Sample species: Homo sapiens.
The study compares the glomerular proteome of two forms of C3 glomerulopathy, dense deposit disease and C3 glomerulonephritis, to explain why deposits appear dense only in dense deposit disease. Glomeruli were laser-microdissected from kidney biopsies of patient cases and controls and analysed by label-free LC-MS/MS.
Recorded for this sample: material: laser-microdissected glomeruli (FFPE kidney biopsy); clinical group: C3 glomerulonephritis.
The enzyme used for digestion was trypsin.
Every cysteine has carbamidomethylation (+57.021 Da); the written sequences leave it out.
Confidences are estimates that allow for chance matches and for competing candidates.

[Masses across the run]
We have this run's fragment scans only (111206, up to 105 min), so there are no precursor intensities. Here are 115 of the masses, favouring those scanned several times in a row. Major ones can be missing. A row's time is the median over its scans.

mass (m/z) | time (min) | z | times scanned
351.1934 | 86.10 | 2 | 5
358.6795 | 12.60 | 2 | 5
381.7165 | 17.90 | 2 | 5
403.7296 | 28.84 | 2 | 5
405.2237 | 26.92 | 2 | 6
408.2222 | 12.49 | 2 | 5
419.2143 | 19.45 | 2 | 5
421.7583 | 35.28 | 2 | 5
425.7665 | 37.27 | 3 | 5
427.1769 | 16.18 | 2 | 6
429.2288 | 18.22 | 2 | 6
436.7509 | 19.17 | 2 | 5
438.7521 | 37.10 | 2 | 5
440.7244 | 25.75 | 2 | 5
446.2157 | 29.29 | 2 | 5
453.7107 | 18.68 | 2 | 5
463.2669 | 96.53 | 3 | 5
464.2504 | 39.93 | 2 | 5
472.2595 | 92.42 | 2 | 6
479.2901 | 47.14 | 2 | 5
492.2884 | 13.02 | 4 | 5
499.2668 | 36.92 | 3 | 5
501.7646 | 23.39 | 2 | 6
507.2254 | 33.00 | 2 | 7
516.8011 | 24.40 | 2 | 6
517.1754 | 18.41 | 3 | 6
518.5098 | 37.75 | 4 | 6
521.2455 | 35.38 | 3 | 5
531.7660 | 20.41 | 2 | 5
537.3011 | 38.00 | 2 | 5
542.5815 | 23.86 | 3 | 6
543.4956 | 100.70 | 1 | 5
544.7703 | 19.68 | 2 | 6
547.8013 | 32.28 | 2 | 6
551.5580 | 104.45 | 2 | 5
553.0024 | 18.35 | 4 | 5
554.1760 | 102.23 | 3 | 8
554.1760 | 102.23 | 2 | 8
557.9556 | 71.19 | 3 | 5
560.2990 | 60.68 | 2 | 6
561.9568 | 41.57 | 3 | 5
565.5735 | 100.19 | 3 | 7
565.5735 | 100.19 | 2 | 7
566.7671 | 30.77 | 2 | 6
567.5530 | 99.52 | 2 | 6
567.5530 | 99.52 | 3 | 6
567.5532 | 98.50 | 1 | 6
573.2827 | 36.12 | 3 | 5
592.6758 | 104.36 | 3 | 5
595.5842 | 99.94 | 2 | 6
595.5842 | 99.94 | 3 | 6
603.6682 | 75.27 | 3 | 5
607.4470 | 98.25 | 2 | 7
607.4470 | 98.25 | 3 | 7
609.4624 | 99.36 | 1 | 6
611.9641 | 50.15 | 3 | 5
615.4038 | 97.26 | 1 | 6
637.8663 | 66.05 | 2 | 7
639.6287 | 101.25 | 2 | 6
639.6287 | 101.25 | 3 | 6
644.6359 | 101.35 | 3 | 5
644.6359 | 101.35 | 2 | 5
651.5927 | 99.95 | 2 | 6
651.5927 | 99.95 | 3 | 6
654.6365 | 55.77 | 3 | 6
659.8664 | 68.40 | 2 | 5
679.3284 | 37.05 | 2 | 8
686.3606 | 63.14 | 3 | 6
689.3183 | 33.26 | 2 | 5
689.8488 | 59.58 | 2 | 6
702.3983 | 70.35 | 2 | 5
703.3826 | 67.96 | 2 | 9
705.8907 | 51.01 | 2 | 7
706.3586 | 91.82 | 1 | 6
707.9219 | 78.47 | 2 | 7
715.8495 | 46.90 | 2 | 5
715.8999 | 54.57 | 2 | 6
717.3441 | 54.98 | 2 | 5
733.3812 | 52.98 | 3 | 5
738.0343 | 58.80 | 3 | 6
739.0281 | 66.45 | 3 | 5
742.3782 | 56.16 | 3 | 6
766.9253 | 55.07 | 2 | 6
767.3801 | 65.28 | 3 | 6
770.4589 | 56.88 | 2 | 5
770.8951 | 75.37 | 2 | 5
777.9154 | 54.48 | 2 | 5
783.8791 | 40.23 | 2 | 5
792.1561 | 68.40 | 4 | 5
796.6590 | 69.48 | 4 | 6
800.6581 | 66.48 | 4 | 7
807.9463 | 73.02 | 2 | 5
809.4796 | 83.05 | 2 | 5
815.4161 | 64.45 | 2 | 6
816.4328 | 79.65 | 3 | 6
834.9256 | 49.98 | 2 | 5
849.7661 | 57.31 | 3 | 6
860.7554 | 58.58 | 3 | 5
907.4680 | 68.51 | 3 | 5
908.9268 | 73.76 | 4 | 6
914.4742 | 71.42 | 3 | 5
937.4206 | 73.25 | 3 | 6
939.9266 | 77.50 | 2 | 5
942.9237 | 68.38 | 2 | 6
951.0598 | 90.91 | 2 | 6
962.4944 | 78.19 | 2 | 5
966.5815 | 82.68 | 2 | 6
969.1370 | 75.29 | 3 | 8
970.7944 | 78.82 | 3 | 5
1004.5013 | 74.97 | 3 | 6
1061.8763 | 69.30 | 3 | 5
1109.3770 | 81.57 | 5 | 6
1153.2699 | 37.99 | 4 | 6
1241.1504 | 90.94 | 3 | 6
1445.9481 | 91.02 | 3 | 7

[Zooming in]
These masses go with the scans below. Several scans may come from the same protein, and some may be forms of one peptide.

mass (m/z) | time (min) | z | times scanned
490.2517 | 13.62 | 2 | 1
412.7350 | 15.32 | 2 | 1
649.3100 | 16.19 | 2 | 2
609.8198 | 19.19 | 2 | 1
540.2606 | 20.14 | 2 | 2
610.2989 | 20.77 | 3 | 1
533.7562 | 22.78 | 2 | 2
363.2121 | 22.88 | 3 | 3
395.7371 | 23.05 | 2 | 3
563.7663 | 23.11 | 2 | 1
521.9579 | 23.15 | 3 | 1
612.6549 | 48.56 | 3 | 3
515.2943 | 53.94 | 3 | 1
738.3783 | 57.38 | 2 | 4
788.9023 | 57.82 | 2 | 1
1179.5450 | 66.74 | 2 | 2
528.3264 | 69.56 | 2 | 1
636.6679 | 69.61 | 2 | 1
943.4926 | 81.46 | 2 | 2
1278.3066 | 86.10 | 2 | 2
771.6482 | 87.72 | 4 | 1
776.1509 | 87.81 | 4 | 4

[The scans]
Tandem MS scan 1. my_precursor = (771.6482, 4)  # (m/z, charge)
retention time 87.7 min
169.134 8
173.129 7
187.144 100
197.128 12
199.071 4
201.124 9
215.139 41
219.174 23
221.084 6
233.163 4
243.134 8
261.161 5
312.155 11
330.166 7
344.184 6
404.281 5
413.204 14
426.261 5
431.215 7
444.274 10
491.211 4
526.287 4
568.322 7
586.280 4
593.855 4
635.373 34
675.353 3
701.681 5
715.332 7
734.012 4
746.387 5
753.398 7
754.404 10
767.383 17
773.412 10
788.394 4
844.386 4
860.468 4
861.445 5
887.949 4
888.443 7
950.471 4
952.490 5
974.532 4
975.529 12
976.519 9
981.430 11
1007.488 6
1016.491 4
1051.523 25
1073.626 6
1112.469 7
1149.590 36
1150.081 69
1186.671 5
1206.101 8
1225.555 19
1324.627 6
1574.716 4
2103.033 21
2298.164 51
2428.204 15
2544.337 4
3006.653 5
Best candidate: TIESILEPVAQQISHLVIMHEEGEVD[Dehydrated]GK
Assignment confidence: 0.25
Other contenders: TIESILEPVAQQISHLVIMHEEGE[Dehydrated]VDGK (confidence 0.10)
The site of the modification is ambiguous.
Labelled peaks under the best match:
int SI-CO: 173.129
a(2): 187.144
b(2)-H2O: 197.128
int SI: 201.124
b(2): 215.139
int IE: 243.134
int IES-H2O: 312.155
int IES: 330.166
b(3): 344.184
b(4)-H2O: 413.204
b(4): 431.215
y(9)++: 491.211
b(5)-H2O: 526.287
y(6): 586.280
y(7): 715.332
y(27)++++: 746.387
precursor-NH3++++: 767.383
y(16)++: 887.949
y(16)++ isotope: 888.443
y(9): 981.430
y(18)-NH3++: 1007.488
y(19)++: 1051.523
y(10): 1112.469
y(21)++: 1149.590
y(11): 1225.555
y(12): 1324.627
y(21): 2298.164

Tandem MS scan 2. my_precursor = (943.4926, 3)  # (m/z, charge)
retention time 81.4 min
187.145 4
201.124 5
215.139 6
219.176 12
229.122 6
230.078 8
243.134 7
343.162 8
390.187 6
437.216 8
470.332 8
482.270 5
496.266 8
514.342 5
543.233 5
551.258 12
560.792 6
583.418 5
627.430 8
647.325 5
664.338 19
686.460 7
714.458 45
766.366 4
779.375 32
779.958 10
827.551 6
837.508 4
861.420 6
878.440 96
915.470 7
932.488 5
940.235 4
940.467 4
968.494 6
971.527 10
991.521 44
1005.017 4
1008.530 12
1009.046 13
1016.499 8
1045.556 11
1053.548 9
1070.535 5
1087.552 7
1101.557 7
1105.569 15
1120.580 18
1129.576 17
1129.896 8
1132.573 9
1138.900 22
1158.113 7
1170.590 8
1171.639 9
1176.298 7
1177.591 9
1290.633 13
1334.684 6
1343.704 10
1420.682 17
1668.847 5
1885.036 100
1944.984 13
Best candidate: LTTVQIGHDN[Deamidated]SGLLAKWLVDCVMVR with an M+2 precursor
Assignment confidence: 0.60
Other contenders: LTTVQ[Deamidated]IGHDNSGLLAKWLVDCVMVR with an M+2 precursor (confidence 0.25)
Labelled peaks under the best match:
a(2): 187.145
b(2): 215.139
y(6)++: 390.187
y(8)++: 496.266
y(5): 664.338
y(6): 779.375
y(7)-NH3: 861.420
y(7): 878.440
y(8): 991.521
y(9): 1177.591

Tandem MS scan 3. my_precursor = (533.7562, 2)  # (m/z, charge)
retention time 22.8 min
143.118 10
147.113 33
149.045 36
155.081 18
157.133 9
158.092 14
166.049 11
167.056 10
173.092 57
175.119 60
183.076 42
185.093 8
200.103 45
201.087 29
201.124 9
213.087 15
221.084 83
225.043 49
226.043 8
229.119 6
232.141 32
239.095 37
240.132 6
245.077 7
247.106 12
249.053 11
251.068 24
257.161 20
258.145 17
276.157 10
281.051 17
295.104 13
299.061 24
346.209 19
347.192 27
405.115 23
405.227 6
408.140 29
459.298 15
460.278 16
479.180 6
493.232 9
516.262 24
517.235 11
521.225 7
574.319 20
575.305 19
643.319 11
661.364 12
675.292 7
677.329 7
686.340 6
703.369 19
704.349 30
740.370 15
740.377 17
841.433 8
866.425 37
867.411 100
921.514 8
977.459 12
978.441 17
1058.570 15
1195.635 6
Best candidate: AQYEDIAQ[Deamidated]K
Assignment confidence: 0.95
Labelled peaks:
y(1): 147.113
b(2)-NH3: 183.076
b(2): 200.103
y(2)-H2O: 258.145
y(2): 276.157
y(3): 347.192
int YED: 408.140
y(4): 460.278
int YEDI: 521.225
y(5): 575.305
y(6)-H2O: 686.340
y(6): 704.349
y(7): 867.411
y(8)-H2O: 977.459
y(8)-NH3: 978.441

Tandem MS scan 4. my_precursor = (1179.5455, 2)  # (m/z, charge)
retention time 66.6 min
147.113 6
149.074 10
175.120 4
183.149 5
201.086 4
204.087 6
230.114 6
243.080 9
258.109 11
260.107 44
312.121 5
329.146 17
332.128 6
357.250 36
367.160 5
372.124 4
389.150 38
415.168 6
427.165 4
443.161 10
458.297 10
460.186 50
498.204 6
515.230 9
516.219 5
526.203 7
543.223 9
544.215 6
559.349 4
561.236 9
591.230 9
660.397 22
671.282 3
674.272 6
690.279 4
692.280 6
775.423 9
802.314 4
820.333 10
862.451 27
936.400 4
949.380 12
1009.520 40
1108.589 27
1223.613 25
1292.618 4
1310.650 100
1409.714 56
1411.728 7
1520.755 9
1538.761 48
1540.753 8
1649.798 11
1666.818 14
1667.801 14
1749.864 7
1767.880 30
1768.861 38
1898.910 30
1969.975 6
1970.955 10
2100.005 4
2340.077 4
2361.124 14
Best candidate: MQEAMTQEVSDVFSDTTTPIK
Assignment confidence: 0.99
Labelled peaks:
y(1): 147.113
int EA: 201.086
int TQ: 230.114
b(2)-NH3: 243.080
int QE: 258.109
b(2): 260.107
int QEA: 329.146
int EAM: 332.128
y(3): 357.250
b(3)-NH3: 372.124
b(3): 389.150
b(4)-NH3: 443.161
y(4): 458.297
b(4): 460.186
y(5): 559.349
b(5): 591.230
y(6): 660.397
b(6): 692.280
y(7): 775.423
b(7): 820.333
y(8): 862.451
b(8): 949.380
y(9): 1009.520
y(10): 1108.589
y(11): 1223.613
y(12): 1310.650
y(13): 1409.714
y(14)-H2O: 1520.755
y(14): 1538.761
y(15)-NH3: 1649.798
y(15): 1666.818
y(16)-H2O: 1749.864
y(16): 1767.880
y(17): 1898.910

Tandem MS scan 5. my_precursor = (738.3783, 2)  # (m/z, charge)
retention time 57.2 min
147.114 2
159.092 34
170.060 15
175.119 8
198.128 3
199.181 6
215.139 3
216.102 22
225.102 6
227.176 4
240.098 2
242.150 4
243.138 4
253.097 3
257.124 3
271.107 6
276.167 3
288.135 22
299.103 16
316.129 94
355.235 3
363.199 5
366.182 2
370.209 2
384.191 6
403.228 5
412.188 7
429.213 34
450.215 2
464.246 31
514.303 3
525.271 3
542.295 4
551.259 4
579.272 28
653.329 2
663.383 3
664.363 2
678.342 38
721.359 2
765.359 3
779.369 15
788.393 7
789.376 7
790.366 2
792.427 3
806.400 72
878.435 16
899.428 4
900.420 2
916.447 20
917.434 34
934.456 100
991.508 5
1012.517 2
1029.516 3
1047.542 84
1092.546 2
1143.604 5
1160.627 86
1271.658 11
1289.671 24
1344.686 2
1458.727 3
Best candidate: WELLQQVDTSTR
Assignment confidence: 0.99
Labelled peaks:
imm. W: 159.092
y(1): 175.119
int LL-CO: 199.181
int LL: 227.176
int LQ: 242.150
int QQ: 257.124
y(2): 276.167
a(2): 288.135
b(2): 316.129
int LLQ: 355.235
y(3): 363.199
int LQQ: 370.209
b(3): 429.213
y(4): 464.246
a(4): 514.303
b(4): 542.295
y(5): 579.272
b(5)-NH3: 653.329
y(6): 678.342
y(7)-H2O: 788.393
y(7)-NH3: 789.376
y(7): 806.400
y(8)-H2O: 916.447
y(8)-NH3: 917.434
y(8): 934.456
b(8): 1012.517
y(9): 1047.542
y(10)-NH3: 1143.604
y(10): 1160.627
y(11)-H2O: 1271.658
y(11): 1289.671
Likely also present: LGEHNIDVLEGNEQFINAAK (3+), giving y(1) 147.114, y(4) 403.228, b(5) 551.259, y(6) 663.383, b(7) 779.369, b(8) 878.435

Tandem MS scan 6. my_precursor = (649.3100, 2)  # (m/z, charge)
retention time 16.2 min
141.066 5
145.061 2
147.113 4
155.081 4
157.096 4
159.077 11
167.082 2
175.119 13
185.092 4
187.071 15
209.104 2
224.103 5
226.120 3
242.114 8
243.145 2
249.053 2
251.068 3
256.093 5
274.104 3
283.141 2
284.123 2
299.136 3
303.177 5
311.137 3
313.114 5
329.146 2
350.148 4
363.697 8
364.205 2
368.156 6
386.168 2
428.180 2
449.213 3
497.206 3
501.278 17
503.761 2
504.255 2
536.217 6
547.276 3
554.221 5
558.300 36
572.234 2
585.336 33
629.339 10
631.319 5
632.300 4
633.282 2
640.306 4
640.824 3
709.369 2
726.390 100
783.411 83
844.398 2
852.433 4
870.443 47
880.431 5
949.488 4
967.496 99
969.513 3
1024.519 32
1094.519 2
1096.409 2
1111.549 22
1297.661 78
Best candidate: GESGPSGPAGPTGAR
Assignment confidence: 0.99
Labelled peaks:
int SG: 145.061
int GP: 155.081
int PS-CO: 157.096
a(2): 159.077
int PS-H2O: 167.082
y(1): 175.119
int PS: 185.092
b(2): 187.071
int SGP-H2O: 224.103
int GPA: 226.120
int SGP: 242.114
b(3)-H2O: 256.093
b(3): 274.104
int GPAG: 283.141
int GPSG: 299.136
y(3): 303.177
b(4)-H2O: 313.114
int SGPS: 329.146
y(8)++: 363.697
b(5): 428.180
y(5): 501.278
y(12)-H2O++: 503.761
y(13)-H2O++: 547.276
b(7)-H2O: 554.221
y(6): 558.300
b(7): 572.234
y(7): 629.339
precursor-H2O++: 640.306
y(8)-NH3: 709.369
y(8): 726.390
y(9): 783.411
y(10)-H2O: 852.433
y(10): 870.443
y(11)-H2O: 949.488
y(11): 967.496
y(12): 1024.519
y(13)-NH3: 1094.519
y(13): 1111.549

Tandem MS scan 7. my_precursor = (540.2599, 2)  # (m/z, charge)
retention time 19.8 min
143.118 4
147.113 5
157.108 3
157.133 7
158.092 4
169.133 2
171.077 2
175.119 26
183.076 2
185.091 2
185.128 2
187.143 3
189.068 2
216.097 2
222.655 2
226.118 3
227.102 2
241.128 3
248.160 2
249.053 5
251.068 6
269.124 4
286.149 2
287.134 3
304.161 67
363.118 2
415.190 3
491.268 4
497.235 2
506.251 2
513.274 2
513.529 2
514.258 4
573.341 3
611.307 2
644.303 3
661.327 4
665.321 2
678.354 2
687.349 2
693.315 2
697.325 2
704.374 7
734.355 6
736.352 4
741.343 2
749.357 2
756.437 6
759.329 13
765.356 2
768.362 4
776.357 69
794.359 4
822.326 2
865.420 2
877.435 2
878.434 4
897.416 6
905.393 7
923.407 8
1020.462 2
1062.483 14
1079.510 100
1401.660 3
Best candidate: REEVFDER
Assignment confidence: 0.99
Labelled peaks:
y(1)-H2O: 157.108
y(1)-NH3: 158.092
y(1): 175.119
b(2)-NH3: 269.124
b(2): 286.149
y(2)-NH3: 287.134
y(2): 304.161
b(3): 415.190
b(4)-NH3: 497.235
b(4): 514.258
b(5)-NH3: 644.303
b(5): 661.327
y(5): 665.321
b(6)-NH3: 759.329
b(6): 776.357
y(6): 794.359
b(7): 905.393
y(7): 923.407
precursor: 1079.510

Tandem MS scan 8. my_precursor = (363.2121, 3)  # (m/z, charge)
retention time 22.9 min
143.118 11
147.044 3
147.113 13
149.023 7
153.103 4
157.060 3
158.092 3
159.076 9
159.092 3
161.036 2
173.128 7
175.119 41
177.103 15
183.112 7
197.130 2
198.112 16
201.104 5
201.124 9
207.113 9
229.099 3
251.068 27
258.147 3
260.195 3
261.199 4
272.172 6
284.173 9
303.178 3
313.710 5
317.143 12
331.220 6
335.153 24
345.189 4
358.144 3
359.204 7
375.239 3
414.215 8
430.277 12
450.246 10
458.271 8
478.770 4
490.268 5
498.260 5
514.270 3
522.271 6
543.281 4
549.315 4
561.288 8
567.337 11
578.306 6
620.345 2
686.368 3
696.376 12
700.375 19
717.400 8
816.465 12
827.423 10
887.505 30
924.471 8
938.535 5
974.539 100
Best candidate: IRTTTSGVPR
Assignment confidence: 0.50
Other contenders: SALLDEKRR (confidence 0.05)
The evidence is split between these peptides.
Labelled peaks under the best match:
y(1)-NH3: 158.092
y(1): 175.119
y(5)++: 258.147
y(2): 272.172
b(7)++: 359.204
y(9)-H2O++: 478.770
y(5)-NH3: 498.260
b(7)-NH3: 700.375
b(7): 717.400
b(8): 816.465
y(9): 974.539
Likely also present: YPMEHGVVR (3+), giving y(4) 430.277, y(5) 567.337, y(6) 696.376, y(7) 827.423, y(8) 924.471

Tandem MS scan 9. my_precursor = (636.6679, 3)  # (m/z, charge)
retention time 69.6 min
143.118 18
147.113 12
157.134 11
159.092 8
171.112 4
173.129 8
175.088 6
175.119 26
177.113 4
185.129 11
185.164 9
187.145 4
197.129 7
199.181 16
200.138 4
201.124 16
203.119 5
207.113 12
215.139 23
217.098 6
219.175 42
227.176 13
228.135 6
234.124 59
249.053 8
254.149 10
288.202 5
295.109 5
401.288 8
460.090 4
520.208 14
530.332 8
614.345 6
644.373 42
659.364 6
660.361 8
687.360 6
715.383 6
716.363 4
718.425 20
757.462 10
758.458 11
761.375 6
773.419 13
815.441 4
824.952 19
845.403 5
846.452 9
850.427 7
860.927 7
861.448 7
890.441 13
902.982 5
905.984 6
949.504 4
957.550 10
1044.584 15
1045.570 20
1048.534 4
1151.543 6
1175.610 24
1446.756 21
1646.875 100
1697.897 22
Best candidate: NFTVEK[Methyl]MSAEINEIIR
Assignment confidence: 0.90
Labelled peaks:
int TV-CO: 173.129
y(1): 175.119
int II-CO: 199.181
int IN-CO: 200.138
int TV: 201.124
int II: 227.176
int IN: 228.135
a(2): 234.124
y(2): 288.202
y(3): 401.288
y(4): 530.332
y(5): 644.373
y(11)++: 659.364
b(6)-H2O: 715.383
b(6)-NH3: 716.363
y(6): 757.462
y(13)++: 773.419
y(14)-NH3++: 815.441
y(8): 957.550
y(9): 1044.584
b(10): 1151.543
y(10): 1175.610
y(12): 1446.756
y(14): 1646.875

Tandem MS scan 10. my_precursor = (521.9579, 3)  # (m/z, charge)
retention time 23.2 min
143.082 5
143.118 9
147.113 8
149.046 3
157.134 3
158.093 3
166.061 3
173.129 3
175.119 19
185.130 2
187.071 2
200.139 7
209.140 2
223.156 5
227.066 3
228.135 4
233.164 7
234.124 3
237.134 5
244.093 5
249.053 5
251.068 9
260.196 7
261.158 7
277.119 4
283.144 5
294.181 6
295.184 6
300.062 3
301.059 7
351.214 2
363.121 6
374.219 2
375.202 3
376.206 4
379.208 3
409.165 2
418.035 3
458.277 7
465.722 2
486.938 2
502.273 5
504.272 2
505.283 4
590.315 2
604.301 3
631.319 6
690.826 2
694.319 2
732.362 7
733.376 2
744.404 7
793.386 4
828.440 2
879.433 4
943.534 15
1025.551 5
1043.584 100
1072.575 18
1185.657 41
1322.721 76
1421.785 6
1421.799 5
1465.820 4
Best candidate: AAVHLEGK[Methyl]IEQAQR
Assignment confidence: 0.90
Labelled peaks:
b(2): 143.082
y(1)-NH3: 158.093
y(1): 175.119
int EG: 187.071
int GK[Methyl]: 200.139
int VH-CO: 209.140
int VH: 237.134
a(4): 351.214
y(3): 374.219
b(4): 379.208
b(9)-H2O++: 458.277
y(4): 502.273
y(5): 631.319
y(6): 744.404
y(8): 943.534
y(9): 1072.575
y(10): 1185.657
y(11): 1322.721
y(12): 1421.785

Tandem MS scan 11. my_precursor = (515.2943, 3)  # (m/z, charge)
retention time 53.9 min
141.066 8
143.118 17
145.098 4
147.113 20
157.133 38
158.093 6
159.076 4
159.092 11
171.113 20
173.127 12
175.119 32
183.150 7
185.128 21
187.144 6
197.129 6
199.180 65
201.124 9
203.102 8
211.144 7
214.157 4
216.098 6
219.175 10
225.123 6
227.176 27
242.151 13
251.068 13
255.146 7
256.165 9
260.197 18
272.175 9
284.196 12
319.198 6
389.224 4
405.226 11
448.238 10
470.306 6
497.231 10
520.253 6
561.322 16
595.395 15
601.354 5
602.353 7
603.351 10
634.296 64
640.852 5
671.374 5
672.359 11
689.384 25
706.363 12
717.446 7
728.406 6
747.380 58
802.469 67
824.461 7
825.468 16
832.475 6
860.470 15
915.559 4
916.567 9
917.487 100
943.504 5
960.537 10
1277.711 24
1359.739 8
Best candidate: ALASQLQDSLK[Methyl]DLK
Assignment confidence: 0.65
Other contenders: ALASQLQDSLKD[Methyl]LK (confidence 0.05)
The site of the modification is ambiguous.
Labelled peaks under the best match:
y(1): 147.113
a(2): 157.133
b(2): 185.128
b(3): 256.165
y(2): 260.197
y(12)-H2O++: 671.374
y(6): 717.446
y(13)-NH3++: 728.406
y(7): 832.475
y(8)-NH3: 943.504
y(8): 960.537
y(12): 1359.739

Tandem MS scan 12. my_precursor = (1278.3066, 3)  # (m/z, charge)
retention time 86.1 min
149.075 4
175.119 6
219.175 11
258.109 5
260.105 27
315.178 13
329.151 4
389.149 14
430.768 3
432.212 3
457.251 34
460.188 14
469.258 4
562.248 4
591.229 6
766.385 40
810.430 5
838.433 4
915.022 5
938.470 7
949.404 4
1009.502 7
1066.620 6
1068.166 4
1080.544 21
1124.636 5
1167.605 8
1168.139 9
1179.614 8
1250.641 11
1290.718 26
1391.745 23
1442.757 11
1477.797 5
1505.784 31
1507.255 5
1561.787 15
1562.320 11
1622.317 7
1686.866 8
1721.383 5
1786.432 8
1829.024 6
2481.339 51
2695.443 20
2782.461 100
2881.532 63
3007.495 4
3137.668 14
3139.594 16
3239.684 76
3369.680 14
Best candidate: MQEAMTQEVSDVFSDTTTP[Oxidation]IKLLAVAATAPPDAPNR with an M+1 precursor
Assignment confidence: 0.85
Labelled peaks:
y(1): 175.119
b(2): 260.105
b(3): 389.149
y(4): 457.251
b(4): 460.188
b(5): 591.229
y(7): 766.385
y(9): 938.470
y(10): 1009.502
y(11): 1080.544
y(12): 1179.614
y(13): 1250.641
y(30)-H2O++: 1561.787
y(32)++: 1686.866

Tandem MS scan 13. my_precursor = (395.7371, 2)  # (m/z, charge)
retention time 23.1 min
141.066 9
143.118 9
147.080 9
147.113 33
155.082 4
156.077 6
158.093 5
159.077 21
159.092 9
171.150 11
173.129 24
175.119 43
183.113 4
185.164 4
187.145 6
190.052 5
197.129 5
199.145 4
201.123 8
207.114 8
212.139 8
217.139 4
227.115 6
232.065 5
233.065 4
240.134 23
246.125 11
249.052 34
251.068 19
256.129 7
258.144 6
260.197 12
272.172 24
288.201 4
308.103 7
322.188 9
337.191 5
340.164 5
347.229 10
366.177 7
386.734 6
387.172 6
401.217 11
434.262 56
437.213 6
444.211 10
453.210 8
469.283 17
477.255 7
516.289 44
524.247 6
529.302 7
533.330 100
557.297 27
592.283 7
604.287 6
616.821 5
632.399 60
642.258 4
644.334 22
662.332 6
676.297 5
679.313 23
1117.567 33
Best candidate: GTVVSSIK
Assignment confidence: 0.99
Labelled peaks:
b(2)-H2O: 141.066
y(1): 147.113
b(2): 159.077
b(3)-H2O: 240.134
b(3): 258.144
y(2): 260.197
y(3): 347.229
precursor-H2O++: 386.734
y(4): 434.262
y(5): 533.330
y(6): 632.399

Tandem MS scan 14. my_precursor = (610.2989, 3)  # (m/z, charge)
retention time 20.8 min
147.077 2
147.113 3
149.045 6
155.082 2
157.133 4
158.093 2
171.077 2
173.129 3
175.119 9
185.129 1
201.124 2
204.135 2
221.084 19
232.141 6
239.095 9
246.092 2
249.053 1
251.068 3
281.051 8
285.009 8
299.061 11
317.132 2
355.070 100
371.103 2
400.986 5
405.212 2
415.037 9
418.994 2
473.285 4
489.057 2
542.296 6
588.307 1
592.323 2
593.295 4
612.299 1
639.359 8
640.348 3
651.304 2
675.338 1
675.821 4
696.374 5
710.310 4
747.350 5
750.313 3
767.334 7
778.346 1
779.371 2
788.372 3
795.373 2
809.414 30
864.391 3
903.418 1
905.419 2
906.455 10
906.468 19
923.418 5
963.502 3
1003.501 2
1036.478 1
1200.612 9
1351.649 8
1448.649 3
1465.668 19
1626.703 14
Best candidate: VGPP[Oxidation]GP[Oxidation]SGNAGPP[Oxidation]GPP[Oxidation]GPAGK
Assignment confidence: 0.30
Labelled peaks:
y(1): 147.113
y(2): 204.135
y(9)++: 405.212
y(6): 542.296
y(8): 696.374
b(9)-NH3: 778.346
y(18)-H2O++: 779.371
y(18)++: 788.372
b(9): 795.373
y(9): 809.414
b(11)-H2O: 905.419
y(10): 906.468
b(11): 923.418
y(11): 963.502

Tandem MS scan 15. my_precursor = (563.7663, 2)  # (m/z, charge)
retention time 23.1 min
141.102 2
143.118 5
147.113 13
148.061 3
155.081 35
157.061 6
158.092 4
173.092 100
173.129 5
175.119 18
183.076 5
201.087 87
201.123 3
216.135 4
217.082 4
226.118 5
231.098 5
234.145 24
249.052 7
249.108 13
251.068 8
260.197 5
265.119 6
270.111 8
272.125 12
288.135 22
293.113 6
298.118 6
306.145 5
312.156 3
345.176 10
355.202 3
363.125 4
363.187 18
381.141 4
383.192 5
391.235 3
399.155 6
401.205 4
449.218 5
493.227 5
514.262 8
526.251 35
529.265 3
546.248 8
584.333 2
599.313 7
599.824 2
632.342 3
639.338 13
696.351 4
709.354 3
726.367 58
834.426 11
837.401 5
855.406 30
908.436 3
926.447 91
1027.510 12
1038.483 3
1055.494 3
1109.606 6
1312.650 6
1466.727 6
Best candidate: AEAESLYQ[Deamidated]SK
Assignment confidence: 0.99
Labelled peaks:
y(1): 147.113
a(2): 173.092
int SL-CO: 173.129
b(2)-H2O: 183.076
b(2): 201.087
int SL: 201.123
y(2)-H2O: 216.135
int ES: 217.082
y(2): 234.145
int YQ[Deamidated]-CO: 265.119
b(3): 272.125
int YQ[Deamidated]: 293.113
y(3)-H2O: 345.176
y(3): 363.187
int AESL: 401.205
int ESLY: 493.227
y(4): 526.251
y(5): 639.338
y(6): 726.367
y(7)-H2O: 837.401
y(7): 855.406
y(8)-H2O: 908.436
y(8): 926.447
y(9): 1055.494

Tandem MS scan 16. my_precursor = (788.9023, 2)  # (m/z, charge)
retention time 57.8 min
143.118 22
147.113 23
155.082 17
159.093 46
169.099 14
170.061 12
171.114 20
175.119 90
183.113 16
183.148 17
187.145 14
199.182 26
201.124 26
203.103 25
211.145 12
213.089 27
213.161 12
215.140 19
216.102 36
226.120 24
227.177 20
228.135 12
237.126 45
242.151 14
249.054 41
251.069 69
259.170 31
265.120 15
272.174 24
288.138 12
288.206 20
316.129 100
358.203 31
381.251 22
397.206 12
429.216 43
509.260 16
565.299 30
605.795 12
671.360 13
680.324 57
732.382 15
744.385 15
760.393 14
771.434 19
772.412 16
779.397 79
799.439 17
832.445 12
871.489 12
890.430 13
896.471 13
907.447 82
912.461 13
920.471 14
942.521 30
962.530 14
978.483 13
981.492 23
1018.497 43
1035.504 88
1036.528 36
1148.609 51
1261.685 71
Relative to scan 5, this peptide measures about 101.05 Da heavier. Shared peaks include that scan's b(2) and b(3). Shifted by that mass: scan 5's y(4) to 565.299 (y(5) here), y(5) to 680.324 (y(6) here), y(6) to 779.397 (y(7) here), y(7) to 907.447 (y(8) here), y(8) to 1035.504 (y(9) here).
Best candidate: WELLQQVDTSTRT
Assignment confidence: 0.99
Labelled peaks:
imm. W: 159.093
a(2): 288.138
b(2): 316.129
b(3): 429.216
y(9)-H2O++: 509.260
y(5): 565.299
y(6): 680.324
y(7): 779.397
y(8)-NH3: 890.430
y(8): 907.447
y(9)-NH3: 1018.497
y(9): 1035.504
y(10): 1148.609
y(11): 1261.685

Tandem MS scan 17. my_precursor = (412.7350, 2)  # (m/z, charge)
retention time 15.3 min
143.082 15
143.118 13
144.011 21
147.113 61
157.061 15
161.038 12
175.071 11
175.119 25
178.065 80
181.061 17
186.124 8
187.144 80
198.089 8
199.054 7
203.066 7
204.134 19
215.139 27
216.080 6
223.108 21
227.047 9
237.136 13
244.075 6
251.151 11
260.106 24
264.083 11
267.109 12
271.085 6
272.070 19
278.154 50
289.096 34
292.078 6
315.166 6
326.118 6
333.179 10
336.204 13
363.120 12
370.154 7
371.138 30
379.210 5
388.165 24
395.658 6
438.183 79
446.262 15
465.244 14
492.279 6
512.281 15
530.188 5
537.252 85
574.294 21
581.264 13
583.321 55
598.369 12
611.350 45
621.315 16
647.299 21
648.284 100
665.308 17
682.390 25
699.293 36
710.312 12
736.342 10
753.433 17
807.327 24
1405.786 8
Relative to scan 10, the neutral mass is about 739.40 Da lighter. Recurring here: scan 10's b(2) and b(4). Shifted by that mass: that scan's y(8) to 204.134 (y(2) here), y(9) to 333.179 (y(3) here), y(10) to 446.262 (y(4) here), y(11) to 583.321 (y(5) here), y(12) to 682.390 (y(6) here).
Best candidate: AAVHLEGK
Assignment confidence: 0.99
Labelled peaks:
b(2): 143.082
y(1): 147.113
y(2)-H2O: 186.124
y(2): 204.134
y(3)-H2O: 315.166
y(3): 333.179
b(4): 379.210
y(4): 446.262
y(5): 583.321
y(6): 682.390
y(7): 753.433

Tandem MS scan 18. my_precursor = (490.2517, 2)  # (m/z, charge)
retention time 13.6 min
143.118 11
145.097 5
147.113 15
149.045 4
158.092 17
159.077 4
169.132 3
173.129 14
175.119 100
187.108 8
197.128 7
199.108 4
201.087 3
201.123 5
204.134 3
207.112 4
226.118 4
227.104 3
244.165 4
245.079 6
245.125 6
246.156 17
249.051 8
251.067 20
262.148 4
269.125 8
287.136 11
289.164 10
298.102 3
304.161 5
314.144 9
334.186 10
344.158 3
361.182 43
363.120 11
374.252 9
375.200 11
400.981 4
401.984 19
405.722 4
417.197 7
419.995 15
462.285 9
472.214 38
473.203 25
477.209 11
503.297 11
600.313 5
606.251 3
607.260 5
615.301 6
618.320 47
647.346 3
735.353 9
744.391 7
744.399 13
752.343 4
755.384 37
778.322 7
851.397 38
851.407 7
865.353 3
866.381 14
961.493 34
Best candidate: [Gln->pyro-Glu]-QLHDEARK
Assignment confidence: 0.98
Labelled peaks:
y(1): 147.113
a(2): 197.128
b(2)-H2O: 207.112
a(3): 334.186
y(3): 374.252
b(7)++: 417.197
int DEAR: 472.214
b(4): 477.209
y(4): 503.297
y(5)-H2O: 600.313
b(5): 606.251
y(5): 618.320
y(6): 755.384

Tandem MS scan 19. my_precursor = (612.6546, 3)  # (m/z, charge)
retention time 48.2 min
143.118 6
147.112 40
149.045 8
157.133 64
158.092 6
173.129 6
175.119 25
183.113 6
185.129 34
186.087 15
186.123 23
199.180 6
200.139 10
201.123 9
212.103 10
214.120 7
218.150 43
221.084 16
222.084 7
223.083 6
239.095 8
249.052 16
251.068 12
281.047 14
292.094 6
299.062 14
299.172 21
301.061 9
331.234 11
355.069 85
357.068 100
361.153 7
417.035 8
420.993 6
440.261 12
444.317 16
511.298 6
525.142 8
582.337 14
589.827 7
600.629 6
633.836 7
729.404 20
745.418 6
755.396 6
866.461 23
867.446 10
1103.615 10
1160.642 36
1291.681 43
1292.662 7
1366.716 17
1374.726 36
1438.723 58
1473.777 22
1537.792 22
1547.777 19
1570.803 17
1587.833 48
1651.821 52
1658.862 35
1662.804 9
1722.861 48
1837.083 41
Best candidate: LANVM[Oxidation]MGPYRQDLLAK
Assignment confidence: 0.95
Labelled peaks:
y(1): 147.112
a(2): 157.133
b(2): 185.129
y(2)-H2O: 200.139
y(2)-NH3: 201.123
y(2): 218.150
b(3): 299.172
y(3): 331.234
int NVM[Oxidation]: 361.153
y(4): 444.317
y(9): 1103.615
y(10): 1160.642
y(11): 1291.681
y(12)-CH4SO: 1374.726
y(12): 1438.723
y(13): 1537.792
y(14)-CH4SO: 1587.833
y(14): 1651.821
y(15)-CH4SO: 1658.862
y(15): 1722.861

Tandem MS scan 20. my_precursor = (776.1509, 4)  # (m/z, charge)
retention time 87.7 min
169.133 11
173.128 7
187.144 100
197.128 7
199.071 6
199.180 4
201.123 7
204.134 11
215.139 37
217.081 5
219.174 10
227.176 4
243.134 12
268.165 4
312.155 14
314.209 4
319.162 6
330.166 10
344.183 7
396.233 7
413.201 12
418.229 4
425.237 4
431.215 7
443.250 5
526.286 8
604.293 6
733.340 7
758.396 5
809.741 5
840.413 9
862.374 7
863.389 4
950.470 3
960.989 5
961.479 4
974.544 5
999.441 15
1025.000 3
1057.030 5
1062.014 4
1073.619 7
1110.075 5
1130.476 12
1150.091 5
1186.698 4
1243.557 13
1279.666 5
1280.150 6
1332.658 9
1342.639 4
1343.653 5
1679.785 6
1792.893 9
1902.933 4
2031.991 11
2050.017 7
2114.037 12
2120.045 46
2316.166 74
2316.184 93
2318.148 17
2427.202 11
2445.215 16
Best candidate: TIESILEPVAQQISHLVIMHEEGEVDGK
Assignment confidence: 0.99
Labelled peaks:
int SI-CO: 173.128
a(2): 187.144
b(2)-H2O: 197.128
int ES-H2O: 199.071
int IL-CO: 199.180
int SI: 201.123
y(2): 204.134
b(2): 215.139
int ES: 217.081
int IL: 227.176
int IE: 243.134
int PVA: 268.165
int IES-H2O: 312.155
int SIL: 314.209
y(3): 319.162
int IES: 330.166
b(3): 344.183
b(4)-H2O: 413.201
y(4): 418.229
b(4): 431.215
int IESI: 443.250
b(5)-H2O: 526.286
y(6): 604.293
y(7): 733.340
y(15)++: 840.413
y(8): 862.374
y(17)++: 960.989
y(9): 999.441
y(18)++: 1025.000
y(20)++: 1110.075
y(10): 1130.476
y(21)-NH3++: 1150.091
y(11): 1243.557
y(23)++: 1279.666
y(12): 1342.639
y(12) isotope: 1343.653
y(15): 1679.785
y(16): 1792.893
y(17)-H2O: 1902.933
y(18)-NH3: 2031.991
y(19): 2120.045
y(21): 2316.166
y(22)-H2O: 2427.202
y(22): 2445.215

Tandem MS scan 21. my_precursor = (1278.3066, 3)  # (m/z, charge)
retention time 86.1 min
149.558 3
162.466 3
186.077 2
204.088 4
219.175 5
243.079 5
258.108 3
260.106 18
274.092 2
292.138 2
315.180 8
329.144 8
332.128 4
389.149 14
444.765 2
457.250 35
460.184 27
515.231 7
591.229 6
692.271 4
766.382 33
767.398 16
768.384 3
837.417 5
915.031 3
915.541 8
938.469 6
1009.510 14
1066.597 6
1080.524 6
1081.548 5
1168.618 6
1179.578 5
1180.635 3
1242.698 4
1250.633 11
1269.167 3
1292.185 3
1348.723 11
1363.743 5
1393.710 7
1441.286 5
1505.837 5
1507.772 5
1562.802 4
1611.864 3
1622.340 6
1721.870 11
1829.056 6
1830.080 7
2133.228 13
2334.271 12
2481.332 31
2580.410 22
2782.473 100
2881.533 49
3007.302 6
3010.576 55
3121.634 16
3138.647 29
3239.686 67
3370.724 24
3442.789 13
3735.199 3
Best candidate: MQEAMTQEVSDVFSDTTTP[Oxidation]IKLLAVAATAPPDAPNR with an M+1 precursor
Assignment confidence: 0.90
Labelled peaks:
b(2)-NH3: 243.079
b(2): 260.106
int QEA: 329.144
int EAM: 332.128
b(3): 389.149
y(4): 457.250
b(4): 460.184
b(5): 591.229
b(6): 692.271
y(7): 766.382
y(8): 837.417
y(9): 938.469
y(10): 1009.510
y(11): 1080.524
y(23)++: 1168.618
y(13): 1250.633
y(14): 1363.743

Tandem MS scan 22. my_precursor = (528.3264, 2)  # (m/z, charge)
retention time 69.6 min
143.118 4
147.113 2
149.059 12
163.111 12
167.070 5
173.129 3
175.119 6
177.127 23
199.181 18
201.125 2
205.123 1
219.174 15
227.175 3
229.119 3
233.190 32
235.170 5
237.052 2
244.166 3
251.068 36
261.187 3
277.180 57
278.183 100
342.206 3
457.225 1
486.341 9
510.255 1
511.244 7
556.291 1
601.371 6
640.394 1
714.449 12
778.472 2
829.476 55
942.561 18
Best candidate: ILDLDLVVR
Assignment confidence: 0.99
Labelled peaks:
y(1): 175.119
a(2): 199.181
b(2): 227.175
b(3): 342.206
y(4): 486.341
y(5): 601.371
y(6): 714.449
y(7): 829.476
y(8): 942.561

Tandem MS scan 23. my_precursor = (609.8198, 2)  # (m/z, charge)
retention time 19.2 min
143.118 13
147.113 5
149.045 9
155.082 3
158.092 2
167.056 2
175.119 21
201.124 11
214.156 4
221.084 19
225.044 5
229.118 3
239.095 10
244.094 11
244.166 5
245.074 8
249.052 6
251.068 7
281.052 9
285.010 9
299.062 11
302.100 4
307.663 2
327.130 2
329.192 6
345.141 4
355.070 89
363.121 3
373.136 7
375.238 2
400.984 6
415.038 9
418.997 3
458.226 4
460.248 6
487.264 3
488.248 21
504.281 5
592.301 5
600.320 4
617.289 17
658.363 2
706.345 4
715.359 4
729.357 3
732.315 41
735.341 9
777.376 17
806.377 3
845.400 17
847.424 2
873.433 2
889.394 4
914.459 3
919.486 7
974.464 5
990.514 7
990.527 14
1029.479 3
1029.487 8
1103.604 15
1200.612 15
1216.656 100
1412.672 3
Best candidate: DIAK[Methyl]ASDEVTR
Assignment confidence: 0.90
Labelled peaks:
y(1)-NH3: 158.092
y(1): 175.119
a(2): 201.124
b(2): 229.118
y(3): 375.238
y(8)++: 460.248
y(4): 504.281
y(6): 706.345
b(7): 715.359
y(7): 777.376
y(8): 919.486
y(9): 990.527
y(10): 1103.604

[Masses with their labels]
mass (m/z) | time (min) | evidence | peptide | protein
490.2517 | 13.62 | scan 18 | [Gln->pyro-Glu]-QLHDEARK | VCL
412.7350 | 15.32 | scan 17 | AAVHLEGK | VCL
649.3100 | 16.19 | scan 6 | GESGPSGPAGPTGAR | COL1A1
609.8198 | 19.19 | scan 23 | DIAK[Methyl]ASDEVTR | VCL
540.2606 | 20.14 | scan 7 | REEVFDER | VCL
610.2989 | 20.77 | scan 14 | VGPP[Oxidation]GP[Oxidation]SGNAGPP[Oxidation]GPP[Oxidation]GPAGK (only a guess) | COL1A1, if the peptide is right
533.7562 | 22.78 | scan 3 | AQYEDIAQ[Deamidated]K | KRT1 (or a close relative), a contaminant
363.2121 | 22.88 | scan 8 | IRTTTSGVPR (only a guess) | DAG1, if the peptide is right
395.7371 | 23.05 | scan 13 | GTVVSSIK | SYNPO2
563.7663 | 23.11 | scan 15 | AEAESLYQ[Deamidated]SK | KRT1 (or a close relative), a contaminant
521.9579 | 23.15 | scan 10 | AAVHLEGK[Methyl]IEQAQR | VCL
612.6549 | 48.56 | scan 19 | LANVM[Oxidation]MGPYRQDLLAK | VCL
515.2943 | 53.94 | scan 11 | ALASQLQDSLK[Methyl]DLK (uncertain) | VCL, if the peptide is right
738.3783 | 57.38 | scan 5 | WELLQQVDTSTR | KRT1 (or a close relative), a contaminant
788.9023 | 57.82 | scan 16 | WELLQQVDTSTRT | KRT1 (or a close relative), a contaminant
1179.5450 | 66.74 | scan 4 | MQEAMTQEVSDVFSDTTTPIK | VCL
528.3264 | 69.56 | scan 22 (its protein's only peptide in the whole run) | ILDLDLVVR | DOCK1 (rests on one peptide)
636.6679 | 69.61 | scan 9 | NFTVEK[Methyl]MSAEINEIIR | VCL
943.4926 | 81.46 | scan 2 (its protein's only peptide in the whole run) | LTTVQIGHDN[Deamidated]SGLLAKWLVDCVMVR with an M+2 precursor (uncertain) | DENND5B (rests on one peptide)
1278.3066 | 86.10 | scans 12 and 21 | MQEAMTQEVSDVFSDTTTP[Oxidation]IKLLAVAATAPPDAPNR with an M+1 precursor | VCL
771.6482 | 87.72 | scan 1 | TIESILEPVAQQISHLVIMHEEGEVD[Dehydrated]GK (only a guess) | VCL, if the peptide is right
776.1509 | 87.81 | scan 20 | TIESILEPVAQQISHLVIMHEEGEVDGK | VCL

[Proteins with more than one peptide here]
- Scans 3, 5, 15 and 16: 4 peptides of Keratin, type II cytoskeletal 1 (KRT1, P04264), a common contaminant. These scans cover residues 212-224, 356-364 and 367-376 of its 644 residues.
- Scans 4, 7, 9, 10, 12, 17, 18, 19, 20, 21 and 23: 10 peptides of Vinculin (VCL, P18206). These scans cover residues 8-35, 231-246, 489-502, 529-544, 587-629, 904-911 and 1021-1031 of its 1134 residues. Scans 1 and 11 may belong here too.